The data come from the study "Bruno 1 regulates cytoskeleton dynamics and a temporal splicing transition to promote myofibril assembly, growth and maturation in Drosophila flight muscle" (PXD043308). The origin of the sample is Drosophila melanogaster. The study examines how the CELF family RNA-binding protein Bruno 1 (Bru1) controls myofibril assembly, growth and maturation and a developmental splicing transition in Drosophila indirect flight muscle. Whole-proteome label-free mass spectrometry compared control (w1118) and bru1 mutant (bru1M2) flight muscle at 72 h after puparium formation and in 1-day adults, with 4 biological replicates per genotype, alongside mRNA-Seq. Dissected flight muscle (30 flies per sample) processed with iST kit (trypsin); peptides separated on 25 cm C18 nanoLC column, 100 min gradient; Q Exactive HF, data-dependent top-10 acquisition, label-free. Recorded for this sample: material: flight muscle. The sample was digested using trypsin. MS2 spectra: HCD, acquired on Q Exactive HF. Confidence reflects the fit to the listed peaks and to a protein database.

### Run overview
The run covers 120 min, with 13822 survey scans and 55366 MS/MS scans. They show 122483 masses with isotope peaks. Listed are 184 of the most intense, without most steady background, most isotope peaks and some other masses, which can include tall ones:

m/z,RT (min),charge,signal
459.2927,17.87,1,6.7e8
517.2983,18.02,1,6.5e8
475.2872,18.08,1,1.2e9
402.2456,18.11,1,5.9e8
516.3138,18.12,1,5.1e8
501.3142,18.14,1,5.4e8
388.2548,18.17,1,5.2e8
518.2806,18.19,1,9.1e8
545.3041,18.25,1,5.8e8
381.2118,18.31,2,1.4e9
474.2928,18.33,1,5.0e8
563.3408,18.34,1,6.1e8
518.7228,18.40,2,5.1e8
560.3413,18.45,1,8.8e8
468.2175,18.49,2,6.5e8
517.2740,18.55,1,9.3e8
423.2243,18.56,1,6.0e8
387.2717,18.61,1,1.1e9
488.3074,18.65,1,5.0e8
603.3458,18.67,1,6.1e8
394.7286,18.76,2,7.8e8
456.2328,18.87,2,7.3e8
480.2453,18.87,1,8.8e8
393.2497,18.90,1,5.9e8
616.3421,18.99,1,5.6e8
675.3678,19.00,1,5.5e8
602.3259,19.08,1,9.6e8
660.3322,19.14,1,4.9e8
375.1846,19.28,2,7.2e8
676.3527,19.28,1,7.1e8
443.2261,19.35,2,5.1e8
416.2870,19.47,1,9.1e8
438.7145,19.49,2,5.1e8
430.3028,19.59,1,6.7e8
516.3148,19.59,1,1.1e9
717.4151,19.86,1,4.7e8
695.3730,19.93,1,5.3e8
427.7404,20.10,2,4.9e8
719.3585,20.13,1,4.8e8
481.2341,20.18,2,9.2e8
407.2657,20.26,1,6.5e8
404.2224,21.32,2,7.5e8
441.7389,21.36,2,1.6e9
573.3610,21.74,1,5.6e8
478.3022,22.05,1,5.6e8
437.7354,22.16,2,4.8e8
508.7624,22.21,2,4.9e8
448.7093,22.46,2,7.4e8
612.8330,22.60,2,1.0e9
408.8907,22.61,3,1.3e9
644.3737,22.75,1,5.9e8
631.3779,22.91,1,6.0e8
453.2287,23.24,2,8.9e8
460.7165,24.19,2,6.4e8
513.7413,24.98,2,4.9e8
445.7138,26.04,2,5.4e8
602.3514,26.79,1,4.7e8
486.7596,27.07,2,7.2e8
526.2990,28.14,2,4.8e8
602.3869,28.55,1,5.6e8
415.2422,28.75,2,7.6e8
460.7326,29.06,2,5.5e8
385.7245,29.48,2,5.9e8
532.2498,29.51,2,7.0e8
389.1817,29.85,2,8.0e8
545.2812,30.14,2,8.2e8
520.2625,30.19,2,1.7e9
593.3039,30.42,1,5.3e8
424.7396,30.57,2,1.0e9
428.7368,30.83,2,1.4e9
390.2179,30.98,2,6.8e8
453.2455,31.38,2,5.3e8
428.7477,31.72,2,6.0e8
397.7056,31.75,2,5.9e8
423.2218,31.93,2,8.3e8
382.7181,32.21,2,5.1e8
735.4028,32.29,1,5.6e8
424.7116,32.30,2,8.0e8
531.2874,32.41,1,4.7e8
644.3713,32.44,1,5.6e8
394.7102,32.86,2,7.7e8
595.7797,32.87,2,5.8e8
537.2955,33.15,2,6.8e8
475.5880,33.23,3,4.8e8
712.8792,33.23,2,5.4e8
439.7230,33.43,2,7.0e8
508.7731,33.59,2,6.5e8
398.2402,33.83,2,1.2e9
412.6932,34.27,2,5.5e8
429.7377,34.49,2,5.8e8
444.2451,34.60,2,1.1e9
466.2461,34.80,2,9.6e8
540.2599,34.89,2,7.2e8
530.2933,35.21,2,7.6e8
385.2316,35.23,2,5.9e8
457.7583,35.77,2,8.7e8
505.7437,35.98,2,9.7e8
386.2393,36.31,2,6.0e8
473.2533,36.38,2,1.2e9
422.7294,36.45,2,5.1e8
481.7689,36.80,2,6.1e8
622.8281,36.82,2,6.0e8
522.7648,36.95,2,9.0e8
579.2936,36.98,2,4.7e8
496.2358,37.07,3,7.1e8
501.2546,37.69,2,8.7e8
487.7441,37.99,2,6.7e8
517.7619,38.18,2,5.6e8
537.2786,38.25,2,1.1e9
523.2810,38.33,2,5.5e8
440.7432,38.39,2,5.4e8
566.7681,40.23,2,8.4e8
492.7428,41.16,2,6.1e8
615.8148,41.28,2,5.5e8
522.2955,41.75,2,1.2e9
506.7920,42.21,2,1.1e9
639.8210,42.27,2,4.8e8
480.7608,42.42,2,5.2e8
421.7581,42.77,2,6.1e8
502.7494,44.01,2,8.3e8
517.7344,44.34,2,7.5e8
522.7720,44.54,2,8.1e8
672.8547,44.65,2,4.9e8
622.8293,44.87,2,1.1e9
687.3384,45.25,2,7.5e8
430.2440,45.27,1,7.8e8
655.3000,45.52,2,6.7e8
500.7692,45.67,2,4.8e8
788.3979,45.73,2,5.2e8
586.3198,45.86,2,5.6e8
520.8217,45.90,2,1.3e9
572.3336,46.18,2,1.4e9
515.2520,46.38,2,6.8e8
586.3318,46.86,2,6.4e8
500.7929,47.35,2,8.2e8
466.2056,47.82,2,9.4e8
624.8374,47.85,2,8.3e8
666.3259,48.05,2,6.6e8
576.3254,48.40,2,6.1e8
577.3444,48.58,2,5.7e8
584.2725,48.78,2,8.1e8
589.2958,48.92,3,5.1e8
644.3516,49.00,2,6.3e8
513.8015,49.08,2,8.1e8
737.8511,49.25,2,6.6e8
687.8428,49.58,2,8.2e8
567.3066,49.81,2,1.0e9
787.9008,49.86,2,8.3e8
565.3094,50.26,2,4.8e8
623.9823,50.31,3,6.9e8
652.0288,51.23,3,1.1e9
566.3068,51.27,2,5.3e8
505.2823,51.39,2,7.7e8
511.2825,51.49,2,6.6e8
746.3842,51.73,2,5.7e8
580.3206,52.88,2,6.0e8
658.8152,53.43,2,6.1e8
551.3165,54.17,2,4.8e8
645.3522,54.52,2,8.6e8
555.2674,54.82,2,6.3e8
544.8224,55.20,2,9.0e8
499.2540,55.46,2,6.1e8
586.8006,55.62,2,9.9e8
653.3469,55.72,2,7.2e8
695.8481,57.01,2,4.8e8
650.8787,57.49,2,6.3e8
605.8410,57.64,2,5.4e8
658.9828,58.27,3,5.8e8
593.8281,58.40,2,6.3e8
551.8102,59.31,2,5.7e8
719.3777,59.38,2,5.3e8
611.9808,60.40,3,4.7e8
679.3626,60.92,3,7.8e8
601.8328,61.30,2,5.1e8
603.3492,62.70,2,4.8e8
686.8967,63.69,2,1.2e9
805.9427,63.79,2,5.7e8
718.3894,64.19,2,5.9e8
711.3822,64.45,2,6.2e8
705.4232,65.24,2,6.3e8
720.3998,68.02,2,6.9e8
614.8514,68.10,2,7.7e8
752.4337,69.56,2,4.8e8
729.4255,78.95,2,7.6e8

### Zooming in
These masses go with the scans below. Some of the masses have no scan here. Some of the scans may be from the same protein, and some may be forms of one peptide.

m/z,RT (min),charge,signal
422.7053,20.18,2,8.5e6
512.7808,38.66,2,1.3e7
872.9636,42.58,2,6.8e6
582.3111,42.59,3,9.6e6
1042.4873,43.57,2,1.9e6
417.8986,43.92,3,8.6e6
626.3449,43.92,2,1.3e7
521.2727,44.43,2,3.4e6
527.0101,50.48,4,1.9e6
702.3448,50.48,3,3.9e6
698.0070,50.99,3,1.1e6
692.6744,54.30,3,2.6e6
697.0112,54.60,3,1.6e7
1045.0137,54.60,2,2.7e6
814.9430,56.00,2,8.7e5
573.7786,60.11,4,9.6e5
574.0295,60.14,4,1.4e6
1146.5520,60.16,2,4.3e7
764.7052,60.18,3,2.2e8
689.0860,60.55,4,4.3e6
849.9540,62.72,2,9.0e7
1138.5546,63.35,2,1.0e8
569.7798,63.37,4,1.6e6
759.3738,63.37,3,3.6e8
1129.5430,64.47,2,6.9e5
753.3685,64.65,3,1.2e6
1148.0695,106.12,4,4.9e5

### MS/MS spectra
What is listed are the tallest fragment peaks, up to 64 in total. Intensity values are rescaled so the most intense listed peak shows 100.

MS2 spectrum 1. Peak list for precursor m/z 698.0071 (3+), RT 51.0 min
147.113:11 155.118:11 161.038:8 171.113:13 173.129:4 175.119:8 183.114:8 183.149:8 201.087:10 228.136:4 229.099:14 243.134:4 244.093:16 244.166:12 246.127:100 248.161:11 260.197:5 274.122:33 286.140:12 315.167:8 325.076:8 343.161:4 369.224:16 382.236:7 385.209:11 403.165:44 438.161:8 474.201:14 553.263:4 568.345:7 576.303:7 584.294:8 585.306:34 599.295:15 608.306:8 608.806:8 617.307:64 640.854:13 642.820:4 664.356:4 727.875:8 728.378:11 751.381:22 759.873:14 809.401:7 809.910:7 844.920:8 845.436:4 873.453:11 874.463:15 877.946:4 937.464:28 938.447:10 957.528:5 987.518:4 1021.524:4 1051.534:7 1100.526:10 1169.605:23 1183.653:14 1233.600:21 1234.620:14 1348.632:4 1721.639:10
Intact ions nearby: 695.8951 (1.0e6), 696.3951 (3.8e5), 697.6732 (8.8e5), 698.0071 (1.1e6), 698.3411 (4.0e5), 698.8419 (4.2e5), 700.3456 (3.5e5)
Candidates, best first:
1) C[+57.0215]LEAVGLDPDM[+15.9949]YRIGHTK isolated at M+1 - 99%
From: a variant or close relative of Myosin heavy chain, muscle (Mhc, P05661)
Fragment assignments:
y1: 147.113
y2: 248.161
y8: 1021.524
y10: 1233.600
y10^2: 617.307
y11: 1348.632
y13^2: 759.873
y14^2: 809.401
y15^2: 844.920
b2: 274.122
b3: 403.165
b4: 474.201
y8-CH4SO: 957.528
y10-CH4SO: 1169.605
y10-CH4SO^2: 585.306
y10-H2O^2: 608.306
y13-CH4SO^2: 727.875
a2: 246.127
internal AV: 171.113
internal EA: 201.087
internal AVG: 228.136
internal LE: 243.134
internal GLD: 286.140
internal VGLD: 385.209
y10-H2O^2 M+1: 608.806
y13-CH4SO^2 M+1: 728.378
y14^2 M+1: 809.910

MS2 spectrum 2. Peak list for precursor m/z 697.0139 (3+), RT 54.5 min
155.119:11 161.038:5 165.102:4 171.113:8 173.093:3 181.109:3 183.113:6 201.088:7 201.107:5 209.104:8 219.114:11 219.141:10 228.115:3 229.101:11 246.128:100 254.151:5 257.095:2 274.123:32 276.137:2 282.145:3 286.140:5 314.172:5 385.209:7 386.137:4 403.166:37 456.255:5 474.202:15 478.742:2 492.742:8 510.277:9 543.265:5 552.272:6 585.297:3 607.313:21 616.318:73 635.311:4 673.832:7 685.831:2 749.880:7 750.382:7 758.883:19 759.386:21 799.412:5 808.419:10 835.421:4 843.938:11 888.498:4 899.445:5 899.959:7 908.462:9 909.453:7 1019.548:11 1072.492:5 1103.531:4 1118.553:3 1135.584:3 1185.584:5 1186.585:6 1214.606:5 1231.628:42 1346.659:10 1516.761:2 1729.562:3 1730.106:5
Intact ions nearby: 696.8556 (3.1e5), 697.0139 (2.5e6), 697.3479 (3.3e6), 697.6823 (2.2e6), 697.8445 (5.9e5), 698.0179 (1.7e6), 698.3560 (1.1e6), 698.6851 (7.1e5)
Candidates, best first:
1) C[+57.0215]LEAVGLDPDMYR[+14.0157]IGHTK - 20%
2) C[+57.0215]LEAVGLDPDMYRIGHTK[+14.0157] - 10%
3) anything else - 70%
The doubt is over which residue is modified.
From: a variant or close relative of Myosin heavy chain, muscle (Mhc, P05661), if the peptide is right
Fragment assignments under the best match:
y8: 1019.548
y8^2: 510.277
y10: 1231.628
y10^2: 616.318
y11: 1346.659
y11^2: 673.832
y13: 1516.761
y13^2: 758.883
y14^2: 808.419
y15^2: 843.938
y16^2: 908.462
b2: 274.123
b3: 403.166
b4: 474.202
y10-NH3: 1214.606
y10-H2O^2: 607.313
y13-H2O^2: 749.880
y14-H2O^2: 799.412
y15-NH3^2: 835.421
a2: 246.128
internal AV: 171.113
internal EA-CO: 173.093
internal EA: 201.088
internal GLD: 286.140
internal LEA: 314.172
internal VGLD: 385.209
y13-H2O^2 M+1: 750.382
y13^2 M+1: 759.386

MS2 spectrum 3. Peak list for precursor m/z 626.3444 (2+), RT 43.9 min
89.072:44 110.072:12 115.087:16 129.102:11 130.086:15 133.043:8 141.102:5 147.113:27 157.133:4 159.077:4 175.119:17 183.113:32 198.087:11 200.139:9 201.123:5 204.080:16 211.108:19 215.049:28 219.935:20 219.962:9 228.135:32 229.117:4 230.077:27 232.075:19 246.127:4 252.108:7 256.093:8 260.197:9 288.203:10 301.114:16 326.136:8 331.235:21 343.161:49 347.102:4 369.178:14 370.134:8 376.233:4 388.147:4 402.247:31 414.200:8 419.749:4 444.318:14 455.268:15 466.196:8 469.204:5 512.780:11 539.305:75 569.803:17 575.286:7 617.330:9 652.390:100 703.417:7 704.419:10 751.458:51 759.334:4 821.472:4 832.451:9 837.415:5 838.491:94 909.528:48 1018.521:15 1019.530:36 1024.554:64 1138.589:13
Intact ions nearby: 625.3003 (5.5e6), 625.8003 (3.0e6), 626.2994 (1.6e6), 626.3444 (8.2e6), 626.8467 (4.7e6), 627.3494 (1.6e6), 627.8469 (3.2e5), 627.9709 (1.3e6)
Candidates, best first:
1) LNDASVLHNLR - 99%
From: a variant or close relative of Myosin heavy chain, muscle (Mhc, P05661)
Fragment assignments:
y1: 175.119
y2: 288.203
y3: 402.247
y4: 539.305
y5: 652.390
y6: 751.458
y6^2: 376.233
y7: 838.491
y7^2: 419.749
y8: 909.528
y8^2: 455.268
y9: 1024.554
y9^2: 512.780
y10: 1138.589
y10^2: 569.803
b2: 228.135
b3: 343.161
b4: 414.200
y7-NH3: 821.472
b2-NH3: 211.108
b3-NH3: 326.136
a2: 200.139
internal AS: 159.077
internal ND: 230.077
internal HN: 252.108
internal NDA: 301.114
internal NDAS: 388.147
immonium H: 110.072

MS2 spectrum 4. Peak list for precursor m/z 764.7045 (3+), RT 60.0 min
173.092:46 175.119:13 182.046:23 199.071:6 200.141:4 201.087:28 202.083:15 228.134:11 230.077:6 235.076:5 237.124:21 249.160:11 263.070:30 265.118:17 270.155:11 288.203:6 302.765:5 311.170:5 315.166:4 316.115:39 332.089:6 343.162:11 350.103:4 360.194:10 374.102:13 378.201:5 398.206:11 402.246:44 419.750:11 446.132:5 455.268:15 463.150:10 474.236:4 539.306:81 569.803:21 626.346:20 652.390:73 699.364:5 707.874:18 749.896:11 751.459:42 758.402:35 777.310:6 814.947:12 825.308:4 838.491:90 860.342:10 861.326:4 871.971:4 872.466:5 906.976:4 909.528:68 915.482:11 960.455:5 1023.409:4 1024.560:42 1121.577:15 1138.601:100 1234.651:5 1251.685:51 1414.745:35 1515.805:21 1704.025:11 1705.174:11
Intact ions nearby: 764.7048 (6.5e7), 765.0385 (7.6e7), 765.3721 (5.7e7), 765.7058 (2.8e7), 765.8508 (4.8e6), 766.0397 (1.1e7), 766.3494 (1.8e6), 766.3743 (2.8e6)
Relative to scan 3, this peptide measures about 1040.42 Da heavier. Recurring here: scan 3's y6, y7, y7^2, y8, y8^2, y9, y10 and y10^2.
Candidates, best first:
1) AEDM[+15.9949]SNLTYLNDASVLHNLR - 99%
From: a variant or close relative of Myosin heavy chain, muscle (Mhc, P05661)
Fragment assignments:
y1: 175.119
y2: 288.203
y3: 402.246
y4: 539.306
y4^2: 270.155
y5: 652.390
y6: 751.459
y7: 838.491
y7^2: 419.750
y8: 909.528
y8^2: 455.268
y9: 1024.560
y10: 1138.601
y10^2: 569.803
y11: 1251.685
y11^2: 626.346
y12: 1414.745
y12^2: 707.874
y13: 1515.805
y13^2: 758.402
y14^2: 814.947
y15^2: 871.971
y16^2: 915.482
b2: 201.087
b3: 316.115
b4: 463.150
b7: 777.310
y10-NH3: 1121.577
y11-NH3: 1234.651
y12-NH3^2: 699.364
y16-NH3^2: 906.976
b8-H2O: 860.342
b8-NH3: 861.326
b9-H2O: 1023.409
a2: 173.092
internal NL-CO: 200.141
internal SN: 202.083
internal NL: 228.134
internal ND: 230.077
internal M[+15.9949]S: 235.076
internal TY-CO: 237.124
internal DM[+15.9949]: 263.070
internal TY: 265.118
internal SNL: 315.166
internal DM[+15.9949]S-H2O: 332.089
internal LND: 343.162
internal DM[+15.9949]S: 350.103
internal LTY-H2O: 360.194
internal LTY: 378.201
y15^2 M+1: 872.466

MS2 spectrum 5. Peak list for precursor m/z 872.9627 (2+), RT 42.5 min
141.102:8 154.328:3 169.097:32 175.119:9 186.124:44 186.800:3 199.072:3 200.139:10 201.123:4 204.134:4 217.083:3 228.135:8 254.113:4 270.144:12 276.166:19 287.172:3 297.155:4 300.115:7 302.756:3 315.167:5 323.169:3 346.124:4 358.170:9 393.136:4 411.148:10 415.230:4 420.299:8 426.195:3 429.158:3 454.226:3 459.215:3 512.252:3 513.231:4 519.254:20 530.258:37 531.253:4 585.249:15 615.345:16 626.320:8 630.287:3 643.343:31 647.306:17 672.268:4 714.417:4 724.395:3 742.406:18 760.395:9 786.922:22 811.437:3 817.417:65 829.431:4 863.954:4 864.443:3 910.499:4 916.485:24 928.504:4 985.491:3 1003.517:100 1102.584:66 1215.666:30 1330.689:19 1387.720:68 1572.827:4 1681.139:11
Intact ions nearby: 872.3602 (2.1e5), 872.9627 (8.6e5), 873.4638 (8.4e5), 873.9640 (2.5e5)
Candidates, best first:
1) ATK[+57.0215]GDIVSVGLQGGETR - 90%
From: a variant or close relative of Myosin heavy chain, muscle (Mhc, P05661)
Fragment assignments:
y1: 175.119
y2: 276.166
y5: 519.254
y6: 647.306
y7: 760.395
y8: 817.417
y9: 916.485
y10: 1003.517
y11: 1102.584
y12: 1215.666
y13: 1330.689
y14: 1387.720
y15: 1572.827
y15^2: 786.922
b4: 415.230
b5: 530.258
b6: 643.343
b7: 742.406
b8: 829.431
b9: 928.504
y6-NH3: 630.287
y10-H2O: 985.491
b5-H2O: 512.252
b5-NH3: 513.231
b6-NH3: 626.320
b7-H2O: 724.395
b8-H2O: 811.437
b9-H2O: 910.499
a6: 615.345
a7: 714.417
parent-H2O^2: 863.954
parent-NH3^2: 864.443
internal TK[+57.0215]: 287.172
internal K[+57.0215]GD: 358.170

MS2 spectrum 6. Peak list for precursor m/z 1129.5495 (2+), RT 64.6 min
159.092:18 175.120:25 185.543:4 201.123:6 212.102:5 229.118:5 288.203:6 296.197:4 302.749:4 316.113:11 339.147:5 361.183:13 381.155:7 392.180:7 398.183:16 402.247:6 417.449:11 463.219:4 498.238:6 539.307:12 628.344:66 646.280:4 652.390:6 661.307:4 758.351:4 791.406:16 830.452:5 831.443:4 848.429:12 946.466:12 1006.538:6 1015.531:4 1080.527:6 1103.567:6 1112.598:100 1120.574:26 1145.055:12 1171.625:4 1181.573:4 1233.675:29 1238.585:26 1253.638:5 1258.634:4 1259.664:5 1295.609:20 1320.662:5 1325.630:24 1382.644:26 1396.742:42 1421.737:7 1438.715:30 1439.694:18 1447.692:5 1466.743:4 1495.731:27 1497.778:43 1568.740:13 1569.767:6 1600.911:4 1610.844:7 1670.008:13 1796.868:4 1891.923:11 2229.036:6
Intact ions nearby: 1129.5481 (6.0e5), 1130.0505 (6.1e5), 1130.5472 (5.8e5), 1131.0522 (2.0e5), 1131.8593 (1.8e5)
Against scan 4, this peptide measures about 34.01 Da lighter. The peaks in common include scan 4's b3, y1, y2, y3, y4 and y5.
Candidates, best first:
1) AEDMSNLTYLND[-18.0106]ASVLHNLR - 70%
2) AEDMSNLTYLNDAS[-18.0106]VLHNLR - 15%
3) anything else - 15%
The doubt is over which residue is modified.
From: a variant or close relative of Myosin heavy chain, muscle (Mhc, P05661)
Fragment assignments under the best match:
y1: 175.120
y2: 288.203
y3: 402.247
y4: 539.307
y5: 652.390
y9: 1006.538
y10: 1120.574
y11: 1233.675
y12: 1396.742
y13: 1497.778
y14: 1610.844
b3: 316.113
y10-NH3: 1103.567

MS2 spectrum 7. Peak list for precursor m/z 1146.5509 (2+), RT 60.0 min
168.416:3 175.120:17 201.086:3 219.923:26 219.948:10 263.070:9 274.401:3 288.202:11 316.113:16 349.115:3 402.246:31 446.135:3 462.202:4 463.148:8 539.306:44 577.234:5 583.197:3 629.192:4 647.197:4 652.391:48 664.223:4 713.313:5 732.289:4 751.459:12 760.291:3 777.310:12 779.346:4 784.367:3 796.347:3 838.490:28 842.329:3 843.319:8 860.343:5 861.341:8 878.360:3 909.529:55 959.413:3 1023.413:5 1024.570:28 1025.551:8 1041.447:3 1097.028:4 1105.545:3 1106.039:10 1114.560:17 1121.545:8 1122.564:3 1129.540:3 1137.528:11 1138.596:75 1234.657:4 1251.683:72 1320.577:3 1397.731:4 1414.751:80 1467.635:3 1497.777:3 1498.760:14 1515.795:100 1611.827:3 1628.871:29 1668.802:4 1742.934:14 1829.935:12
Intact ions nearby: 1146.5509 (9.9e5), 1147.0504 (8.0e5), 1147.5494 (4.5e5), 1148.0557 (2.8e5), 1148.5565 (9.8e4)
The same neutral mass as scan 4, in a different charge state and at about the same time. Shared peaks include that scan's y6, y7, y8, y9, y10, y11, y12 and y13.
Candidates, best first:
1) AEDM[+15.9949]SNLTYLNDASVLHNLR - 99%
From: a variant or close relative of Myosin heavy chain, muscle (Mhc, P05661)
Fragment assignments:
y1: 175.120
y2: 288.202
y3: 402.246
y4: 539.306
y5: 652.391
y6: 751.459
y7: 838.490
y8: 909.529
y9: 1024.570
y10: 1138.596
y11: 1251.683
y12: 1414.751
y13: 1515.795
y14: 1628.871
y15: 1742.934
y16: 1829.935
b2: 201.086
b3: 316.113
b4: 463.148
b6: 664.223
b7: 777.310
b8: 878.360
y11-NH3: 1234.657
y12-NH3: 1397.731
y13-H2O: 1497.777
y13-NH3: 1498.760
y14-NH3: 1611.827
b6-NH3: 647.197
b7-CH4SO: 713.313
b7-NH3: 760.291
b8-H2O: 860.343
b8-NH3: 861.341
b9-H2O: 1023.413
parent-CH4SO^2: 1114.560
internal DM[+15.9949]: 263.070
internal M[+15.9949]SNL: 462.202

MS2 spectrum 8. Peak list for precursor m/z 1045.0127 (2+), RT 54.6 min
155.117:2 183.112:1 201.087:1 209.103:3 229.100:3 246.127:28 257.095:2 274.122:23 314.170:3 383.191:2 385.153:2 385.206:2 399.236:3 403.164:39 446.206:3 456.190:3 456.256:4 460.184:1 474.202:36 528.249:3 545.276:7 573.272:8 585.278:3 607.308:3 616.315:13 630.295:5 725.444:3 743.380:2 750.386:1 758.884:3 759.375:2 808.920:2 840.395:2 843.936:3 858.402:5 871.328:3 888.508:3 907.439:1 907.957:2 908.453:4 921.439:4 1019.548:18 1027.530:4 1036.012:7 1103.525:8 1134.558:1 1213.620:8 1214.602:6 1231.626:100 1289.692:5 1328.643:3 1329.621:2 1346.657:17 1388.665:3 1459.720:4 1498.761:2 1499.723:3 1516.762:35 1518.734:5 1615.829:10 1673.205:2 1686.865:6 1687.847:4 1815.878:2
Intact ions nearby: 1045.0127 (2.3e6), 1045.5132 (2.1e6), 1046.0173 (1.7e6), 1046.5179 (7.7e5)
Candidates, best first: none found

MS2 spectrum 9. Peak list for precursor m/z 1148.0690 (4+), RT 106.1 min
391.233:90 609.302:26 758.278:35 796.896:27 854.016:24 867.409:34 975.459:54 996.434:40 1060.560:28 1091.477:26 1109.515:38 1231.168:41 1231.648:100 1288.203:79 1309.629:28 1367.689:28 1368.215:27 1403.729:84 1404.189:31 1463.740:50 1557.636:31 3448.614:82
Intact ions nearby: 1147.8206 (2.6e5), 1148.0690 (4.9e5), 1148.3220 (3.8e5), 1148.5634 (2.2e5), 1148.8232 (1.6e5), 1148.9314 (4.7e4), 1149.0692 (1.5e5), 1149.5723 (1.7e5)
Candidates, best first:
1) EGIEWTFIDFGMDLQLC[+57.0215]IDLIEKPMGILSILEEESMFPK isolated at M+2 - 55%
2) anything else - 45%
From: a variant or close relative of Myosin heavy chain, muscle (Mhc, P05661), if the peptide is right
Fragment assignments:
y3: 391.233
y5: 609.302
y8: 996.434
y9: 1109.515
y11: 1309.629

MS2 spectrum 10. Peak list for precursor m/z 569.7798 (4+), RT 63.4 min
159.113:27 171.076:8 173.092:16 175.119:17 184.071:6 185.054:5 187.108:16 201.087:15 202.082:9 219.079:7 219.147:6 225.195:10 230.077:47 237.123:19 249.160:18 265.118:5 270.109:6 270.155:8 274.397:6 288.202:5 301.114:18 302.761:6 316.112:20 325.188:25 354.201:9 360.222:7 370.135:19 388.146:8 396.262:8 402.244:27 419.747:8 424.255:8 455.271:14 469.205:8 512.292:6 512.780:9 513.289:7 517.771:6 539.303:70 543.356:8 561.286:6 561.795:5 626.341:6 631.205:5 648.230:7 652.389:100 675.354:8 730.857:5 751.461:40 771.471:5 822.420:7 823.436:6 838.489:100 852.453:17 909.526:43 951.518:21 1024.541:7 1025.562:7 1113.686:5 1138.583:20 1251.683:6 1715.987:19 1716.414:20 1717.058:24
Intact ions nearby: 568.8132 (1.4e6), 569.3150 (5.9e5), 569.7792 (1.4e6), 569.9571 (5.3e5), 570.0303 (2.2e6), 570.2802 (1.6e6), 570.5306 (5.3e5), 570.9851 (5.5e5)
Against scan 7, this peptide measures about 16.00 Da lighter. The peaks in common include that scan's y3, y4, y5, y6, y7, y8, y10 and y11. Shifted by that mass: that scan's b6 to 648.230.
Candidates, best first:
1) AEDMSNLTYLNDASVLHNLR - 99%
From: a variant or close relative of Myosin heavy chain, muscle (Mhc, P05661)
Fragment assignments:
y1: 175.119
y2: 288.202
y3: 402.244
y4: 539.303
y4^2: 270.155
y5: 652.389
y6: 751.461
y7: 838.489
y7^2: 419.747
y8: 909.526
y8^2: 455.271
y9: 1024.541
y9^2: 512.780
y10: 1138.583
y11: 1251.683
y11^2: 626.341
b2: 201.087
b3: 316.112
b6: 648.230
y10-NH3^2: 561.286
b6-NH3: 631.205
a2: 173.092
internal SV-CO: 159.113
internal SN-H2O: 184.071
internal SV: 187.108
internal SN: 202.082
internal MS: 219.079
internal ND: 230.077
internal TY-CO: 237.123
internal TY: 265.118
internal NDA: 301.114
internal NDAS: 388.146

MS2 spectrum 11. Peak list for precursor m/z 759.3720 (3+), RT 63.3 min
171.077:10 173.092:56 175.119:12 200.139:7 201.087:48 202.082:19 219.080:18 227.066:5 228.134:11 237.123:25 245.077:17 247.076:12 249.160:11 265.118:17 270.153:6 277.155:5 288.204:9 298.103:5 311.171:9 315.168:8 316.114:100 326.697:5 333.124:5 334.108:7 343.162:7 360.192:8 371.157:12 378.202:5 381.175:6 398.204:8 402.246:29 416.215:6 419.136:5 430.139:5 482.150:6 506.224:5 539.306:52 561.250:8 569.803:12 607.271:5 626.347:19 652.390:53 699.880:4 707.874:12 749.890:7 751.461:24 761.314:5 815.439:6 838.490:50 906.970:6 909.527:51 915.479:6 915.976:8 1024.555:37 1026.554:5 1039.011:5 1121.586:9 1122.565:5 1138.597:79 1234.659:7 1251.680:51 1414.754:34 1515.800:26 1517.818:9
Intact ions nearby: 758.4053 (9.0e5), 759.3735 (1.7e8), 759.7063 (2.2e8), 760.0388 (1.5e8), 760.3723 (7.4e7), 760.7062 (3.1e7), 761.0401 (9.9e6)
The same neutral mass as scan 10, at another charge and at about the same time. The peaks in common include that scan's y5, y6, y7, y8, y9, y10, y11 and y11^2.
Candidates, best first:
1) AEDMSNLTYLNDASVLHNLR - 99%
From: a variant or close relative of Myosin heavy chain, muscle (Mhc, P05661)
Fragment assignments:
y1: 175.119
y2: 288.204
y3: 402.246
y4: 539.306
y4^2: 270.153
y5: 652.390
y5^2: 326.697
y6: 751.461
y7: 838.490
y8: 909.527
y9: 1024.555
y10: 1138.597
y10^2: 569.803
y11: 1251.680
y11^2: 626.347
y12: 1414.754
y12^2: 707.874
y13: 1515.800
y16^2: 915.479
b2: 201.087
b3: 316.114
b7: 761.314
y11-NH3: 1234.659
y13-NH3^2: 749.890
y16-NH3^2: 906.970
b3-H2O: 298.103
a2: 173.092
internal NL-CO: 200.139
internal SN: 202.082
internal MS: 219.080
internal ED-H2O: 227.066
internal NL: 228.134
internal TY-CO: 237.123
internal ED: 245.077
internal DM: 247.076
internal YL-CO: 249.160
internal TY: 265.118
internal YL: 277.155
internal SNL: 315.168
internal MSN: 333.124
internal DMS: 334.108
internal LND: 343.162
internal LTY-H2O: 360.192
internal LTY: 378.202
internal SNLT: 416.215
internal YLND: 506.224
y16^2 M+1: 915.976

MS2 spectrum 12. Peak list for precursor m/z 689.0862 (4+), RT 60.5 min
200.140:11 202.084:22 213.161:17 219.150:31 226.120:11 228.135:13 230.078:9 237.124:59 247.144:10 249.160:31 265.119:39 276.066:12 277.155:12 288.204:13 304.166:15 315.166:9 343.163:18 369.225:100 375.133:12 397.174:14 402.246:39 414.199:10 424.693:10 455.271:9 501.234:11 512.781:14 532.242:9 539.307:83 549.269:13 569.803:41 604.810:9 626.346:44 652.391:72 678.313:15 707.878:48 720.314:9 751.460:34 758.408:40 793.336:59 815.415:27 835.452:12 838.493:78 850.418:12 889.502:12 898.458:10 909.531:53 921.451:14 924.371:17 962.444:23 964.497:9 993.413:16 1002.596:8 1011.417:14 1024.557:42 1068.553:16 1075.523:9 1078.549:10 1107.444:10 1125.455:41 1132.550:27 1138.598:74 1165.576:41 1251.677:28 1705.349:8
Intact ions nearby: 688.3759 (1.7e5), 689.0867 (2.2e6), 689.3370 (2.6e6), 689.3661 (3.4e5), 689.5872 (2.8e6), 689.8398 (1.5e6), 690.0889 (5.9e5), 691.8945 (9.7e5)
Relative to scan 11, the neutral mass is about 477.22 Da heavier. Shared peaks include that scan's y7, y8, y9, y10, y10^2, y11, y11^2 and y12^2. Shifted by that mass: that scan's b2 to 678.313 (b5 here), b3 to 793.336 (b6 here).
Candidates, best first:
1) YEK[+57.0215]AEDMSNLTYLNDASVLHNLR - 55%
2) YE[+57.0215]KAEDMSNLTYLNDASVLHNLR - 10%
3) [+57.0215]-YEKAEDMSNLTYLNDASVLHNLR - 5%
4) anything else - 30%
The doubt is over which residue is modified.
From: a variant or close relative of Myosin heavy chain, muscle (Mhc, P05661), if the peptide is right
Fragment assignments under the best match:
y2: 288.204
y3: 402.246
y4: 539.307
y5: 652.391
y6: 751.460
y7: 838.493
y8: 909.531
y8^2: 455.271
y9: 1024.557
y9^2: 512.781
y10: 1138.598
y10^2: 569.803
y11: 1251.677
y11^2: 626.346
y12^2: 707.878
y13^2: 758.408
b4: 549.269
b5: 678.313
b6: 793.336
b6^2: 397.174
b7: 924.371
b8: 1011.417
b9: 1125.455
b4-NH3: 532.242
b9-H2O: 1107.444
a2: 265.119
internal NL-CO: 200.140
internal SN: 202.084
internal VL: 213.161
internal NL: 228.135
internal ND: 230.078
internal YL-CO: 249.160
internal YL: 277.155
internal EK[+57.0215]: 315.166
internal LND: 343.163
internal LNDA: 414.199
internal K[+57.0215]AED: 501.234

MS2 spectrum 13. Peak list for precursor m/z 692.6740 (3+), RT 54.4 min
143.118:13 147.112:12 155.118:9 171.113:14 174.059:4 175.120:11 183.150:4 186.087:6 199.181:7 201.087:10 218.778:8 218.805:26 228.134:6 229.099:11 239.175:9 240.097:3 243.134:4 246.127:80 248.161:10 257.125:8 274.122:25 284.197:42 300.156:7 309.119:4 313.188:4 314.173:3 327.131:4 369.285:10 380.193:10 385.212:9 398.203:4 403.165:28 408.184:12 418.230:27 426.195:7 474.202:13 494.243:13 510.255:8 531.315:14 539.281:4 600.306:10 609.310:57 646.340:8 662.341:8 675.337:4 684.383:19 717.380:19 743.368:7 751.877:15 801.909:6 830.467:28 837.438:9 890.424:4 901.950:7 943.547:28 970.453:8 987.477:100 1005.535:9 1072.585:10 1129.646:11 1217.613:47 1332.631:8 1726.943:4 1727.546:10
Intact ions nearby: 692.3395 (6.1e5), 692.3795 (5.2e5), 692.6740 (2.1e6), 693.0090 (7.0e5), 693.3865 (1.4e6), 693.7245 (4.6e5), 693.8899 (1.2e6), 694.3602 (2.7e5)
Candidates, best first:
1) C[+57.0215]LEAVGLDPDMYRIGHTK isolated at M+1 - 99%
From: a variant or close relative of Myosin heavy chain, muscle (Mhc, P05661)
Fragment assignments:
y1: 147.112
y2: 248.161
y8: 1005.535
y10: 1217.613
y10^2: 609.310
y11: 1332.631
y13^2: 751.877
b2: 274.122
b3: 403.165
b4: 474.202
y10-H2O^2: 600.306
a2: 246.127
internal AVG: 228.134
internal EAV: 300.156
internal LEA: 314.173
internal VGLD: 385.212

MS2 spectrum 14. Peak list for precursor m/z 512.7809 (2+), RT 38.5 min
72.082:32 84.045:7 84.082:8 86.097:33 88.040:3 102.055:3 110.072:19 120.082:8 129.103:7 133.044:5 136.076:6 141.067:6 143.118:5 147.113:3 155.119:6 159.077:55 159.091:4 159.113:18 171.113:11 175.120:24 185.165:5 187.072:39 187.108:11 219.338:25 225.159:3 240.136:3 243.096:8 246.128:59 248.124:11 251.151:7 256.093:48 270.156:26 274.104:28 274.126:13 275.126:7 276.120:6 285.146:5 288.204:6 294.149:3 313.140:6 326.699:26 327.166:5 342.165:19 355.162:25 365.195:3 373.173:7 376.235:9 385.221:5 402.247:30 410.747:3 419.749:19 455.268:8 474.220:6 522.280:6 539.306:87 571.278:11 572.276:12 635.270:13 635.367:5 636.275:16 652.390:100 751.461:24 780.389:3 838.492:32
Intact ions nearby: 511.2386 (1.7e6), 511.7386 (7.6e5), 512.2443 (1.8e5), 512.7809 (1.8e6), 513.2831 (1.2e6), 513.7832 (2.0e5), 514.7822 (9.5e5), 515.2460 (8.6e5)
Relative to scan 3, the neutral mass is about 227.13 Da lighter. Recurring here: that scan's y3, y4, y5, y6, y6^2, y7, y7^2 and y8^2. Shifted by that mass: scan 3's b4 to 187.072 (b2 here).
Candidates, best first:
1) DASVLHNLR - 99%
From: a variant or close relative of Myosin heavy chain, muscle (Mhc, P05661)
Fragment assignments:
y1: 175.120
y2: 288.204
y3: 402.247
y4: 539.306
y4^2: 270.156
y5: 652.390
y5^2: 326.699
y6: 751.461
y6^2: 376.235
y7: 838.492
y7^2: 419.749
y8^2: 455.268
b2: 187.072
b3: 274.104
b4: 373.173
y3-NH3: 385.221
y4-NH3: 522.280
y5-NH3: 635.367
y7-H2O^2: 410.747
b3-H2O: 256.093
b4-H2O: 355.162
a1: 88.040
a2: 159.077
internal SV-CO: 159.113
internal SV: 187.108
internal LH: 251.151
internal LHN: 365.195
immonium V: 72.082
immonium L/I: 86.097
immonium H: 110.072

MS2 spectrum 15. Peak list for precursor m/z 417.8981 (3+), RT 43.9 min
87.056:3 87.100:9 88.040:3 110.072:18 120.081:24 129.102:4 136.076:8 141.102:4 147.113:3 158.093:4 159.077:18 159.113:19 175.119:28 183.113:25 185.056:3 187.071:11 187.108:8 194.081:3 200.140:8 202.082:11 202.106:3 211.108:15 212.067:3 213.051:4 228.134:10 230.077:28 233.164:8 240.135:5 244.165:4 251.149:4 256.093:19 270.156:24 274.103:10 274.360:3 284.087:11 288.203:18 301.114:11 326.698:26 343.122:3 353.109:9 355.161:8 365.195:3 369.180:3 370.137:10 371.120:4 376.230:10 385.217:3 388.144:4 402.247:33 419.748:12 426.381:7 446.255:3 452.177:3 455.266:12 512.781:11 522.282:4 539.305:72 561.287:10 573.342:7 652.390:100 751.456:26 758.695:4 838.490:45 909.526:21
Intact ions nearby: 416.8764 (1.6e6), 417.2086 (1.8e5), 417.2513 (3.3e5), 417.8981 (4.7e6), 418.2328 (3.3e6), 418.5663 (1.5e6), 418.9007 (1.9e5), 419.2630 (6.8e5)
Same neutral mass as scan 3, in a different charge state and at about the same time. Recurring here: that scan's y5, y6, y6^2, y7, y7^2, y8, y8^2 and y9^2.
Candidates, best first:
1) LNDASVLHNLR - 99%
From: a variant or close relative of Myosin heavy chain, muscle (Mhc, P05661)
Fragment assignments:
y1: 175.119
y2: 288.203
y3: 402.247
y4: 539.305
y4^2: 270.156
y5: 652.390
y5^2: 326.698
y6: 751.456
y6^2: 376.230
y7: 838.490
y7^2: 419.748
y8: 909.526
y8^2: 455.266
y9^2: 512.781
b2: 228.134
y1-NH3: 158.093
y3-NH3: 385.217
y4-NH3: 522.282
y10-NH3^2: 561.287
b2-NH3: 211.108
a2: 200.140
internal AS: 159.077
internal SV-CO: 159.113
internal DA: 187.071
internal SV: 187.108
internal ND-CO: 202.082
internal ND: 230.077
internal LH: 251.149
internal DAS-H2O: 256.093
internal DAS: 274.103
internal NDA: 301.114
internal LHN: 365.195
internal NDAS: 388.144
immonium N: 87.056
immonium D: 88.040
immonium H: 110.072

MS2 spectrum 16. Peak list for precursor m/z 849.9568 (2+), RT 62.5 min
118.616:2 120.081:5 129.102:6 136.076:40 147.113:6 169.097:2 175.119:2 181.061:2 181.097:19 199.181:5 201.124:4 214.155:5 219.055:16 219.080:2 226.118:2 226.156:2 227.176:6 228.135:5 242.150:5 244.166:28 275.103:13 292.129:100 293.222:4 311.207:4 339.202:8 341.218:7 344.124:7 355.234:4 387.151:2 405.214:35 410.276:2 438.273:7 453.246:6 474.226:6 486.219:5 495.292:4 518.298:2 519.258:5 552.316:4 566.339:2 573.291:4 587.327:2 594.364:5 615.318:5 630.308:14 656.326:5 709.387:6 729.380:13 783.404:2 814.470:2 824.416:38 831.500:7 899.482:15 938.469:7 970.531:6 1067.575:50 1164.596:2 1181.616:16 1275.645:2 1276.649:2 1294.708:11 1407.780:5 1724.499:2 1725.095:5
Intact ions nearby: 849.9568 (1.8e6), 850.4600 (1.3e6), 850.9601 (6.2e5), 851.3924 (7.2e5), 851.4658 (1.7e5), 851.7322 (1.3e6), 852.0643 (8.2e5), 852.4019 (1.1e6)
Candidates, best first:
1) YQILNPAGIVGVDDPK - 99%
From: a variant or close relative of Myosin heavy chain, muscle (Mhc, P05661)
Fragment assignments:
y1: 147.113
y2: 244.166
y4: 474.226
y5: 573.291
y6: 630.308
y9: 899.482
y11: 1067.575
y12: 1181.616
y13: 1294.708
y14: 1407.780
b2: 292.129
b3: 405.214
b4: 518.298
b9: 970.531
y1-H2O: 129.102
y2-H2O: 226.156
y12-NH3: 1164.596
b2-NH3: 275.103
b5-NH3: 615.318
b7-NH3: 783.404
internal PA: 169.097
internal IL-CO: 199.181
internal QI-CO: 214.155
internal PAG: 226.118
internal IL: 227.176
internal LN: 228.135
internal QI: 242.150
internal PAGI: 339.202
internal ILN: 341.218
internal QIL: 355.234
internal GVDD: 387.151
internal ILNP: 438.273
internal PAGIVG: 495.292
immonium Y: 136.076

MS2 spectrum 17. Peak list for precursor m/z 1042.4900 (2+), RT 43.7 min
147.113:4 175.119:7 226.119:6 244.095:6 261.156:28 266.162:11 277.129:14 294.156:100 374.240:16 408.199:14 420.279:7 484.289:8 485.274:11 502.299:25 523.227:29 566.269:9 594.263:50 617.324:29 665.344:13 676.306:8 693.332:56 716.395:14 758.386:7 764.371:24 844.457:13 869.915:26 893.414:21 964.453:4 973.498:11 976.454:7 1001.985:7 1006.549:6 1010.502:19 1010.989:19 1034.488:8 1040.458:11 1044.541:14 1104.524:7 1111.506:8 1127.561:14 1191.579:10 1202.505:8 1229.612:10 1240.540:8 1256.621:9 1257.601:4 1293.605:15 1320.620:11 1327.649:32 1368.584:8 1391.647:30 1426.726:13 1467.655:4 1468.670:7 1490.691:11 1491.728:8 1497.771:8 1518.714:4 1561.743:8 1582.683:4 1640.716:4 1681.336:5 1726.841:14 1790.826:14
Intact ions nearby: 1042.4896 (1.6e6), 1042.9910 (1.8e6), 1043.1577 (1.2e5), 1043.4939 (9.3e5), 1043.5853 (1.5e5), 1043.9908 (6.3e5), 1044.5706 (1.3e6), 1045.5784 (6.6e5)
Candidates, best first:
1) KHNDAVDEMAEQVDQLNK - 99%
From: a variant or close relative of Myosin heavy chain, muscle (Mhc, P05661)
Fragment assignments:
y1: 147.113
y2: 261.156
y3: 374.240
y4: 502.299
y5: 617.324
y6: 716.395
y7: 844.457
y8: 973.498
y9: 1044.541
y13: 1518.714
b2: 266.162
b5: 566.269
b6: 665.344
b9: 1040.458
b11: 1240.540
b12: 1368.584
b13: 1467.655
b14: 1582.683
y4-H2O: 484.289
y4-NH3: 485.274
b13 M+1: 1468.670

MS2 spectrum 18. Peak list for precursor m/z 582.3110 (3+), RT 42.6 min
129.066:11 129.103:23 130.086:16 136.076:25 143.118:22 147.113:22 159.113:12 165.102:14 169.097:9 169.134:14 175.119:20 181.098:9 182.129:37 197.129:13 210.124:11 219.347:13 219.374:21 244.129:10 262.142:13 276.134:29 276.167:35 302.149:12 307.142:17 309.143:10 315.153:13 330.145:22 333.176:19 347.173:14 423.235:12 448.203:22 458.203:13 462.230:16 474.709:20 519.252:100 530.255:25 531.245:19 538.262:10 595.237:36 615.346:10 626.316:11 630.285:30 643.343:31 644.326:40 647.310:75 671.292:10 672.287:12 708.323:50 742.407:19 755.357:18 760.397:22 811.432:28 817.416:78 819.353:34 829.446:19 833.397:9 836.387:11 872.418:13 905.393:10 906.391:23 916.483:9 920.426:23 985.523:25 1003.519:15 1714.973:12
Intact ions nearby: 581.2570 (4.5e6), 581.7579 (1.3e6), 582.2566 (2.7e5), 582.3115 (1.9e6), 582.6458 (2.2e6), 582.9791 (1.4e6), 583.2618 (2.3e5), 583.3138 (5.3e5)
Same neutral mass as scan 5, in a different charge state and at about the same time. Recurring here: scan 5's y1, y2, y5, y6, y7, y8, y9 and y10.
Candidates, best first:
1) ATK[+57.0215]GDIVSVGLQGGETR - 65%
2) [+57.0215]-ATKGDIVSVGLQGGETR - 20%
3) anything else - 15%
The doubt is over which residue is modified.
From: a variant or close relative of Myosin heavy chain, muscle (Mhc, P05661)
Fragment assignments under the best match:
y1: 175.119
y2: 276.167
y4: 462.230
y5: 519.252
y6: 647.310
y7: 760.397
y8: 817.416
y9: 916.483
y10: 1003.519
b5: 530.255
b6: 643.343
b7: 742.407
b8: 829.446
b10: 985.523
y6-NH3: 630.285
y6-H2O^2: 315.153
b6-NH3: 626.316
b8-H2O: 811.432
a6: 615.346
internal SVG: 244.129

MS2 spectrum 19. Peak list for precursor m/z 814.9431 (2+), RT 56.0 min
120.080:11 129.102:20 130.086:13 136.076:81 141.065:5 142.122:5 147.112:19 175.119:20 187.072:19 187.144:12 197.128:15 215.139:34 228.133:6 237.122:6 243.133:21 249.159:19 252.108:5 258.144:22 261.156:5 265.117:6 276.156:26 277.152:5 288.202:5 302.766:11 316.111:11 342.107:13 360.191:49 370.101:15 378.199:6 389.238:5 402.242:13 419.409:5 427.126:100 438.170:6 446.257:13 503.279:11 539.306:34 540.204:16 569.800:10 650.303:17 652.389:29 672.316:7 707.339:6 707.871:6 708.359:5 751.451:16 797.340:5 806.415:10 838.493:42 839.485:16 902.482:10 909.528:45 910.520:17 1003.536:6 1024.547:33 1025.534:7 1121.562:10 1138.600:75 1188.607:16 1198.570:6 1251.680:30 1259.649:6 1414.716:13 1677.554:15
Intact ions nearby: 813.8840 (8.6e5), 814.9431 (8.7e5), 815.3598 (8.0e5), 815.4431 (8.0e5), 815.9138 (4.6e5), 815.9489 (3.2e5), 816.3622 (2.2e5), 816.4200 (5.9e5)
Compared with scan 3, this peptide measures about 377.20 Da heavier. The peaks in common include scan 3's y4, y5, y6, y7, y8, y9, y10 and y10^2.
Candidates, best first:
1) LTYLNDASVLHNLR - 99%
From: a variant or close relative of Myosin heavy chain, muscle (Mhc, P05661)
Fragment assignments:
y1: 175.119
y2: 288.202
y3: 402.242
y4: 539.306
y5: 652.389
y6: 751.451
y7: 838.493
y8: 909.528
y9: 1024.547
y10: 1138.600
y10^2: 569.800
y11: 1251.680
y12: 1414.716
y12^2: 707.871
b2: 215.139
b3: 378.199
y8-H2O^2: 446.257
y10-NH3: 1121.562
b2-H2O: 197.128
b3-H2O: 360.191
a2: 187.144
parent-NH3^2: 806.415
internal DA: 187.072
internal LN: 228.133
internal TY-CO: 237.122
internal YL-CO: 249.159
internal HN: 252.108
internal ASV: 258.144
internal TY: 265.117
internal YL: 277.152
immonium Y: 136.076

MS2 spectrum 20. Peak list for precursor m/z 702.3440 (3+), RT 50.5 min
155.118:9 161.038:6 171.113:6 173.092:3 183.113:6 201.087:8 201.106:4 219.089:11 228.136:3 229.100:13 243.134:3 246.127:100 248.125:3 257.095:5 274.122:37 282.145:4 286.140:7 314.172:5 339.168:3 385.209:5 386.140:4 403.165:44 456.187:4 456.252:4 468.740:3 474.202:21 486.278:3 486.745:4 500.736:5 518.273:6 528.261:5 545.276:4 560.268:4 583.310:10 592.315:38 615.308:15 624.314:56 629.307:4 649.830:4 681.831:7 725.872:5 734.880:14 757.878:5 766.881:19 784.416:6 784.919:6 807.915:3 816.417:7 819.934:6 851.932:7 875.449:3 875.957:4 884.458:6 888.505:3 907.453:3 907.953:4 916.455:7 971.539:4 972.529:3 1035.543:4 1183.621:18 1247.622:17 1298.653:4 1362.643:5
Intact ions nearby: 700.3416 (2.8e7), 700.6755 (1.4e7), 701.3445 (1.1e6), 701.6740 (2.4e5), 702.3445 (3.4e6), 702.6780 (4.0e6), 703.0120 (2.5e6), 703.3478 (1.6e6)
Candidates, best first:
1) C[+57.0215]LEAVGLDPDM[+15.9949]YR[+14.0157]IGHTK - 25%
2) C[+57.0215]LEAVGLDPDM[+15.9949]YRIGHTK[+14.0157] - 10%
3) anything else - 65%
The doubt is over which residue is modified.
From: a variant or close relative of Myosin heavy chain, muscle (Mhc, P05661), if the peptide is right
Fragment assignments under the best match:
y7: 888.505
y8: 1035.543
y8^2: 518.273
y10: 1247.622
y10^2: 624.314
y11: 1362.643
y11^2: 681.831
y13^2: 766.881
y14^2: 816.417
y15^2: 851.932
y16^2: 916.455
b2: 274.122
b3: 403.165
b4: 474.202
y8-CH4SO: 971.539
y8-CH4SO^2: 486.278
y10-CH4SO: 1183.621
y10-CH4SO^2: 592.315
y10-H2O^2: 615.308
y11-CH4SO: 1298.653
y11-CH4SO^2: 649.830
y13-CH4SO^2: 734.880
y13-H2O^2: 757.878
y14-CH4SO^2: 784.416
y15-CH4SO^2: 819.934
y16-CH4SO^2: 884.458
y16-H2O^2: 907.453
b4-H2O: 456.187
a2: 246.127
internal AV: 171.113
internal EA-CO: 173.092
internal EA: 201.087
internal AVG: 228.136
internal LE: 243.134
internal GLD: 286.140
internal LEA: 314.172
internal VGLD: 385.209
y14-CH4SO^2 M+1: 784.919
y16-H2O^2 M+1: 907.953

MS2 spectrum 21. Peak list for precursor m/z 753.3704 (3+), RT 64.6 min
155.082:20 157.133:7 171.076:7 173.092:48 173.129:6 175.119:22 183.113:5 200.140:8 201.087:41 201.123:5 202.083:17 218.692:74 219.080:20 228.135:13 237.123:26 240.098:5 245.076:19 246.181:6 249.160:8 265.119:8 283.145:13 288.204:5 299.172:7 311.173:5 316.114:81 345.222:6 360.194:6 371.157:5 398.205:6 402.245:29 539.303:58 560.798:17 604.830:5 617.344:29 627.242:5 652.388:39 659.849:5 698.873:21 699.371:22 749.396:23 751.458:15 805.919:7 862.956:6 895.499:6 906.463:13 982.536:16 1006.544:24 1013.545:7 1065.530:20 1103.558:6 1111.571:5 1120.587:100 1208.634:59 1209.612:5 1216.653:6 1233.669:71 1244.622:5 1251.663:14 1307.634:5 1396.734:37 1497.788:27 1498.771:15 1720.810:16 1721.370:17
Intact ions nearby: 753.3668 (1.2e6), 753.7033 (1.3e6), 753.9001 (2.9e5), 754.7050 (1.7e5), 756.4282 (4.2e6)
Relative to scan 10, the neutral mass is about 18.00 Da lighter. The peaks in common include scan 10's b2, b3, y1, y2, y3, y4, y5 and y6. Moved by the same mass, divided by the ion's charge: that scan's y9 to 1006.544, y10 to 1120.587, y11 to 1233.669, y11^2 to 617.344.
Candidates, best first:
1) AEDMSNLTYLND[-18.0106]ASVLHNLR - 70%
2) AEDMSNLTYLNDAS[-18.0106]VLHNLR - 15%
The doubt is over which residue is modified.
From: a variant or close relative of Myosin heavy chain, muscle (Mhc, P05661)
Fragment assignments under the best match:
y1: 175.119
y2: 288.204
y3: 402.245
y4: 539.303
y5: 652.388
y6: 751.458
y9: 1006.544
y10: 1120.587
y10^2: 560.798
y11: 1233.669
y11^2: 617.344
y12: 1396.734
y12^2: 698.873
y13: 1497.788
y13^2: 749.396
y15^2: 862.956
b2: 201.087
b3: 316.114
y10-NH3: 1103.558
y11-NH3: 1216.653
a2: 173.092
internal NL-CO: 200.140
internal SN: 202.083
internal MS: 219.080
internal NL: 228.135
internal TY-CO: 237.123
internal ED: 245.076
internal TY: 265.119
y12^2 M+1: 699.371

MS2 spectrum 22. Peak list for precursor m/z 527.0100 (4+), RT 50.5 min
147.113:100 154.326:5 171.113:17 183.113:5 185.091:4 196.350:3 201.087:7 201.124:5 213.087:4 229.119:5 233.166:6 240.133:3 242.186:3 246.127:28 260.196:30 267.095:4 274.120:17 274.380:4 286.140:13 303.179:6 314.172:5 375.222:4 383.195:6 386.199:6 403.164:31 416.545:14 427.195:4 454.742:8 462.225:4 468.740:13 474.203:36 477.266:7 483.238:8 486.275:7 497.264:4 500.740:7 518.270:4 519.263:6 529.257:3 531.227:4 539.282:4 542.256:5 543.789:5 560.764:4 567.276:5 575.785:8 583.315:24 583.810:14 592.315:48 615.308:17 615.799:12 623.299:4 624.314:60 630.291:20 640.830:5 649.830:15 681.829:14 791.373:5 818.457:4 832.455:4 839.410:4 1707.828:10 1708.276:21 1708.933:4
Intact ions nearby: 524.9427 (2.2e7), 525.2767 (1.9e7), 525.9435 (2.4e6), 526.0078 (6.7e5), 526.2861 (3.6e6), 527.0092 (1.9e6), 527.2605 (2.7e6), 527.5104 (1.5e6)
Candidates, best first:
1) C[+57.0215]LEAVGLDPDM[+15.9949]YR[+14.0157]IGHTK - 70%
2) C[+57.0215]LEAVGLDPD[+14.0157]M[+15.9949]YRIGHTK - 5%
3) C[+57.0215]LEAVGLDPDM[+15.9949]YRIGHTK[+14.0157] - 5%
4) anything else - 20%
The doubt is over which residue is modified.
From: a variant or close relative of Myosin heavy chain, muscle (Mhc, P05661), if the peptide is right
Fragment assignments under the best match:
y1: 147.113
y8^2: 518.270
y9^2: 575.785
y10^2: 624.314
y10^3: 416.545
y11^2: 681.829
b2: 274.120
b3: 403.164
b4: 474.203
b6: 630.291
y8-CH4SO^2: 486.275
y9-CH4SO^2: 543.789
y9-NH3^2: 567.276
y10-CH4SO^2: 592.315
y10-H2O^2: 615.308
y10-NH3^2: 615.799
y11-CH4SO^2: 649.830
a2: 246.127
internal AV: 171.113
internal DP-CO: 185.091
internal EA: 201.087
internal LD-CO: 201.124
internal DP: 213.087
internal LD: 229.119
internal GLD: 286.140
internal LEA: 314.172
internal GLDP: 383.195

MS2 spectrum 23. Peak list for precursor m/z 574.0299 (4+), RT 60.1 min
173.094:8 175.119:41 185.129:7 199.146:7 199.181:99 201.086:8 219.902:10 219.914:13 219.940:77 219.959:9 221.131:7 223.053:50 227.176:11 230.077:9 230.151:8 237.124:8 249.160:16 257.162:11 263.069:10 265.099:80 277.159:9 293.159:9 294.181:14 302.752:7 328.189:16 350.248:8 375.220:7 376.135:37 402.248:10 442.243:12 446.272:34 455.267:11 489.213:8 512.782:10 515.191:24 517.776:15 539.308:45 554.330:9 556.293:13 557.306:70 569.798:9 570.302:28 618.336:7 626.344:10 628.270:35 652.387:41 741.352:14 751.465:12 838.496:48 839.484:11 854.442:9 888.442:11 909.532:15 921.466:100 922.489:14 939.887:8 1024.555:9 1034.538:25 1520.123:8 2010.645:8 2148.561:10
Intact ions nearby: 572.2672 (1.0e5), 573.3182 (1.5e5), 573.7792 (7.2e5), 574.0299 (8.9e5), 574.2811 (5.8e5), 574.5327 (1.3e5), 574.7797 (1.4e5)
Candidates, best first:
1) AEDM[+15.9949]SNLTYLNDASVLHNLR isolated at M+1 - 95%
From: a variant or close relative of Myosin heavy chain, muscle (Mhc, P05661)
Fragment assignments:
y1: 175.119
y3: 402.248
y4: 539.308
y5: 652.387
y6: 751.465
y7: 838.496
y8: 909.532
y8^2: 455.267
y9: 1024.555
y9^2: 512.782
y10^2: 569.798
y11^2: 626.344
b2: 201.086
a2: 173.094
y10^2 M+1: 570.302

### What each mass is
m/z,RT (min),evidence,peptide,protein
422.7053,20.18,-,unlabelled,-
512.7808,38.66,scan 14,DASVLHNLR,a variant or close relative of Mhc
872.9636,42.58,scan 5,ATK[+57.0215]GDIVSVGLQGGETR,a variant or close relative of Mhc
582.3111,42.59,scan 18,ATK[+57.0215]GDIVSVGLQGGETR (site uncertain),a variant or close relative of Mhc
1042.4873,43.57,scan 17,KHNDAVDEMAEQVDQLNK,a variant or close relative of Mhc
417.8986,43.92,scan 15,LNDASVLHNLR,a variant or close relative of Mhc
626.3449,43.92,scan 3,LNDASVLHNLR,a variant or close relative of Mhc
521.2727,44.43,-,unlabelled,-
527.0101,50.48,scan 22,C[+57.0215]LEAVGLDPDM[+15.9949]YR[+14.0157]IGHTK (uncertain),"a variant or close relative of Mhc, if the peptide is right"
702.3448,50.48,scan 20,C[+57.0215]LEAVGLDPDM[+15.9949]YR[+14.0157]IGHTK (only a guess),"a variant or close relative of Mhc, if the peptide is right"
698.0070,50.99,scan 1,C[+57.0215]LEAVGLDPDM[+15.9949]YRIGHTK isolated at M+1,a variant or close relative of Mhc
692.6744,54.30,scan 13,C[+57.0215]LEAVGLDPDMYRIGHTK isolated at M+1,a variant or close relative of Mhc
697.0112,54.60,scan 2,C[+57.0215]LEAVGLDPDMYR[+14.0157]IGHTK (only a guess),"a variant or close relative of Mhc, if the peptide is right"
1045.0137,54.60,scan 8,unlabelled,-
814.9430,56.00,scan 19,LTYLNDASVLHNLR,a variant or close relative of Mhc
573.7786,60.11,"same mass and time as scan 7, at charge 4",AEDM[+15.9949]SNLTYLNDASVLHNLR,a variant or close relative of Mhc
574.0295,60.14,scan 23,AEDM[+15.9949]SNLTYLNDASVLHNLR isolated at M+1,a variant or close relative of Mhc
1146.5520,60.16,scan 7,AEDM[+15.9949]SNLTYLNDASVLHNLR,a variant or close relative of Mhc
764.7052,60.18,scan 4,AEDM[+15.9949]SNLTYLNDASVLHNLR,a variant or close relative of Mhc
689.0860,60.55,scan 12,YEK[+57.0215]AEDMSNLTYLNDASVLHNLR (uncertain),"a variant or close relative of Mhc, if the peptide is right"
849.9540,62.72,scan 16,YQILNPAGIVGVDDPK,a variant or close relative of Mhc
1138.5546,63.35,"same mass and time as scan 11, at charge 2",AEDMSNLTYLNDASVLHNLR,a variant or close relative of Mhc
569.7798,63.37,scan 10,AEDMSNLTYLNDASVLHNLR,a variant or close relative of Mhc
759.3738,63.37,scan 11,AEDMSNLTYLNDASVLHNLR,a variant or close relative of Mhc
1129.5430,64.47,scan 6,AEDMSNLTYLND[-18.0106]ASVLHNLR (site uncertain),a variant or close relative of Mhc
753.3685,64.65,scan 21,AEDMSNLTYLND[-18.0106]ASVLHNLR (site uncertain),a variant or close relative of Mhc
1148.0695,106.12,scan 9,EGIEWTFIDFGMDLQLC[+57.0215]IDLIEKPMGILSILEEESMFPK isolated at M+2 (uncertain),"a variant or close relative of Mhc, if the peptide is right"

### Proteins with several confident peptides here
- Scans 1, 3, 4, 5, 6, 7, 10, 11, 13, 14, 15, 16, 17, 18, 19, 21 and 23: 8 peptides of Myosin heavy chain, muscle (Mhc, P05661) or of its close relatives. Scans 2, 9, 12, 20 and 22 may belong here too.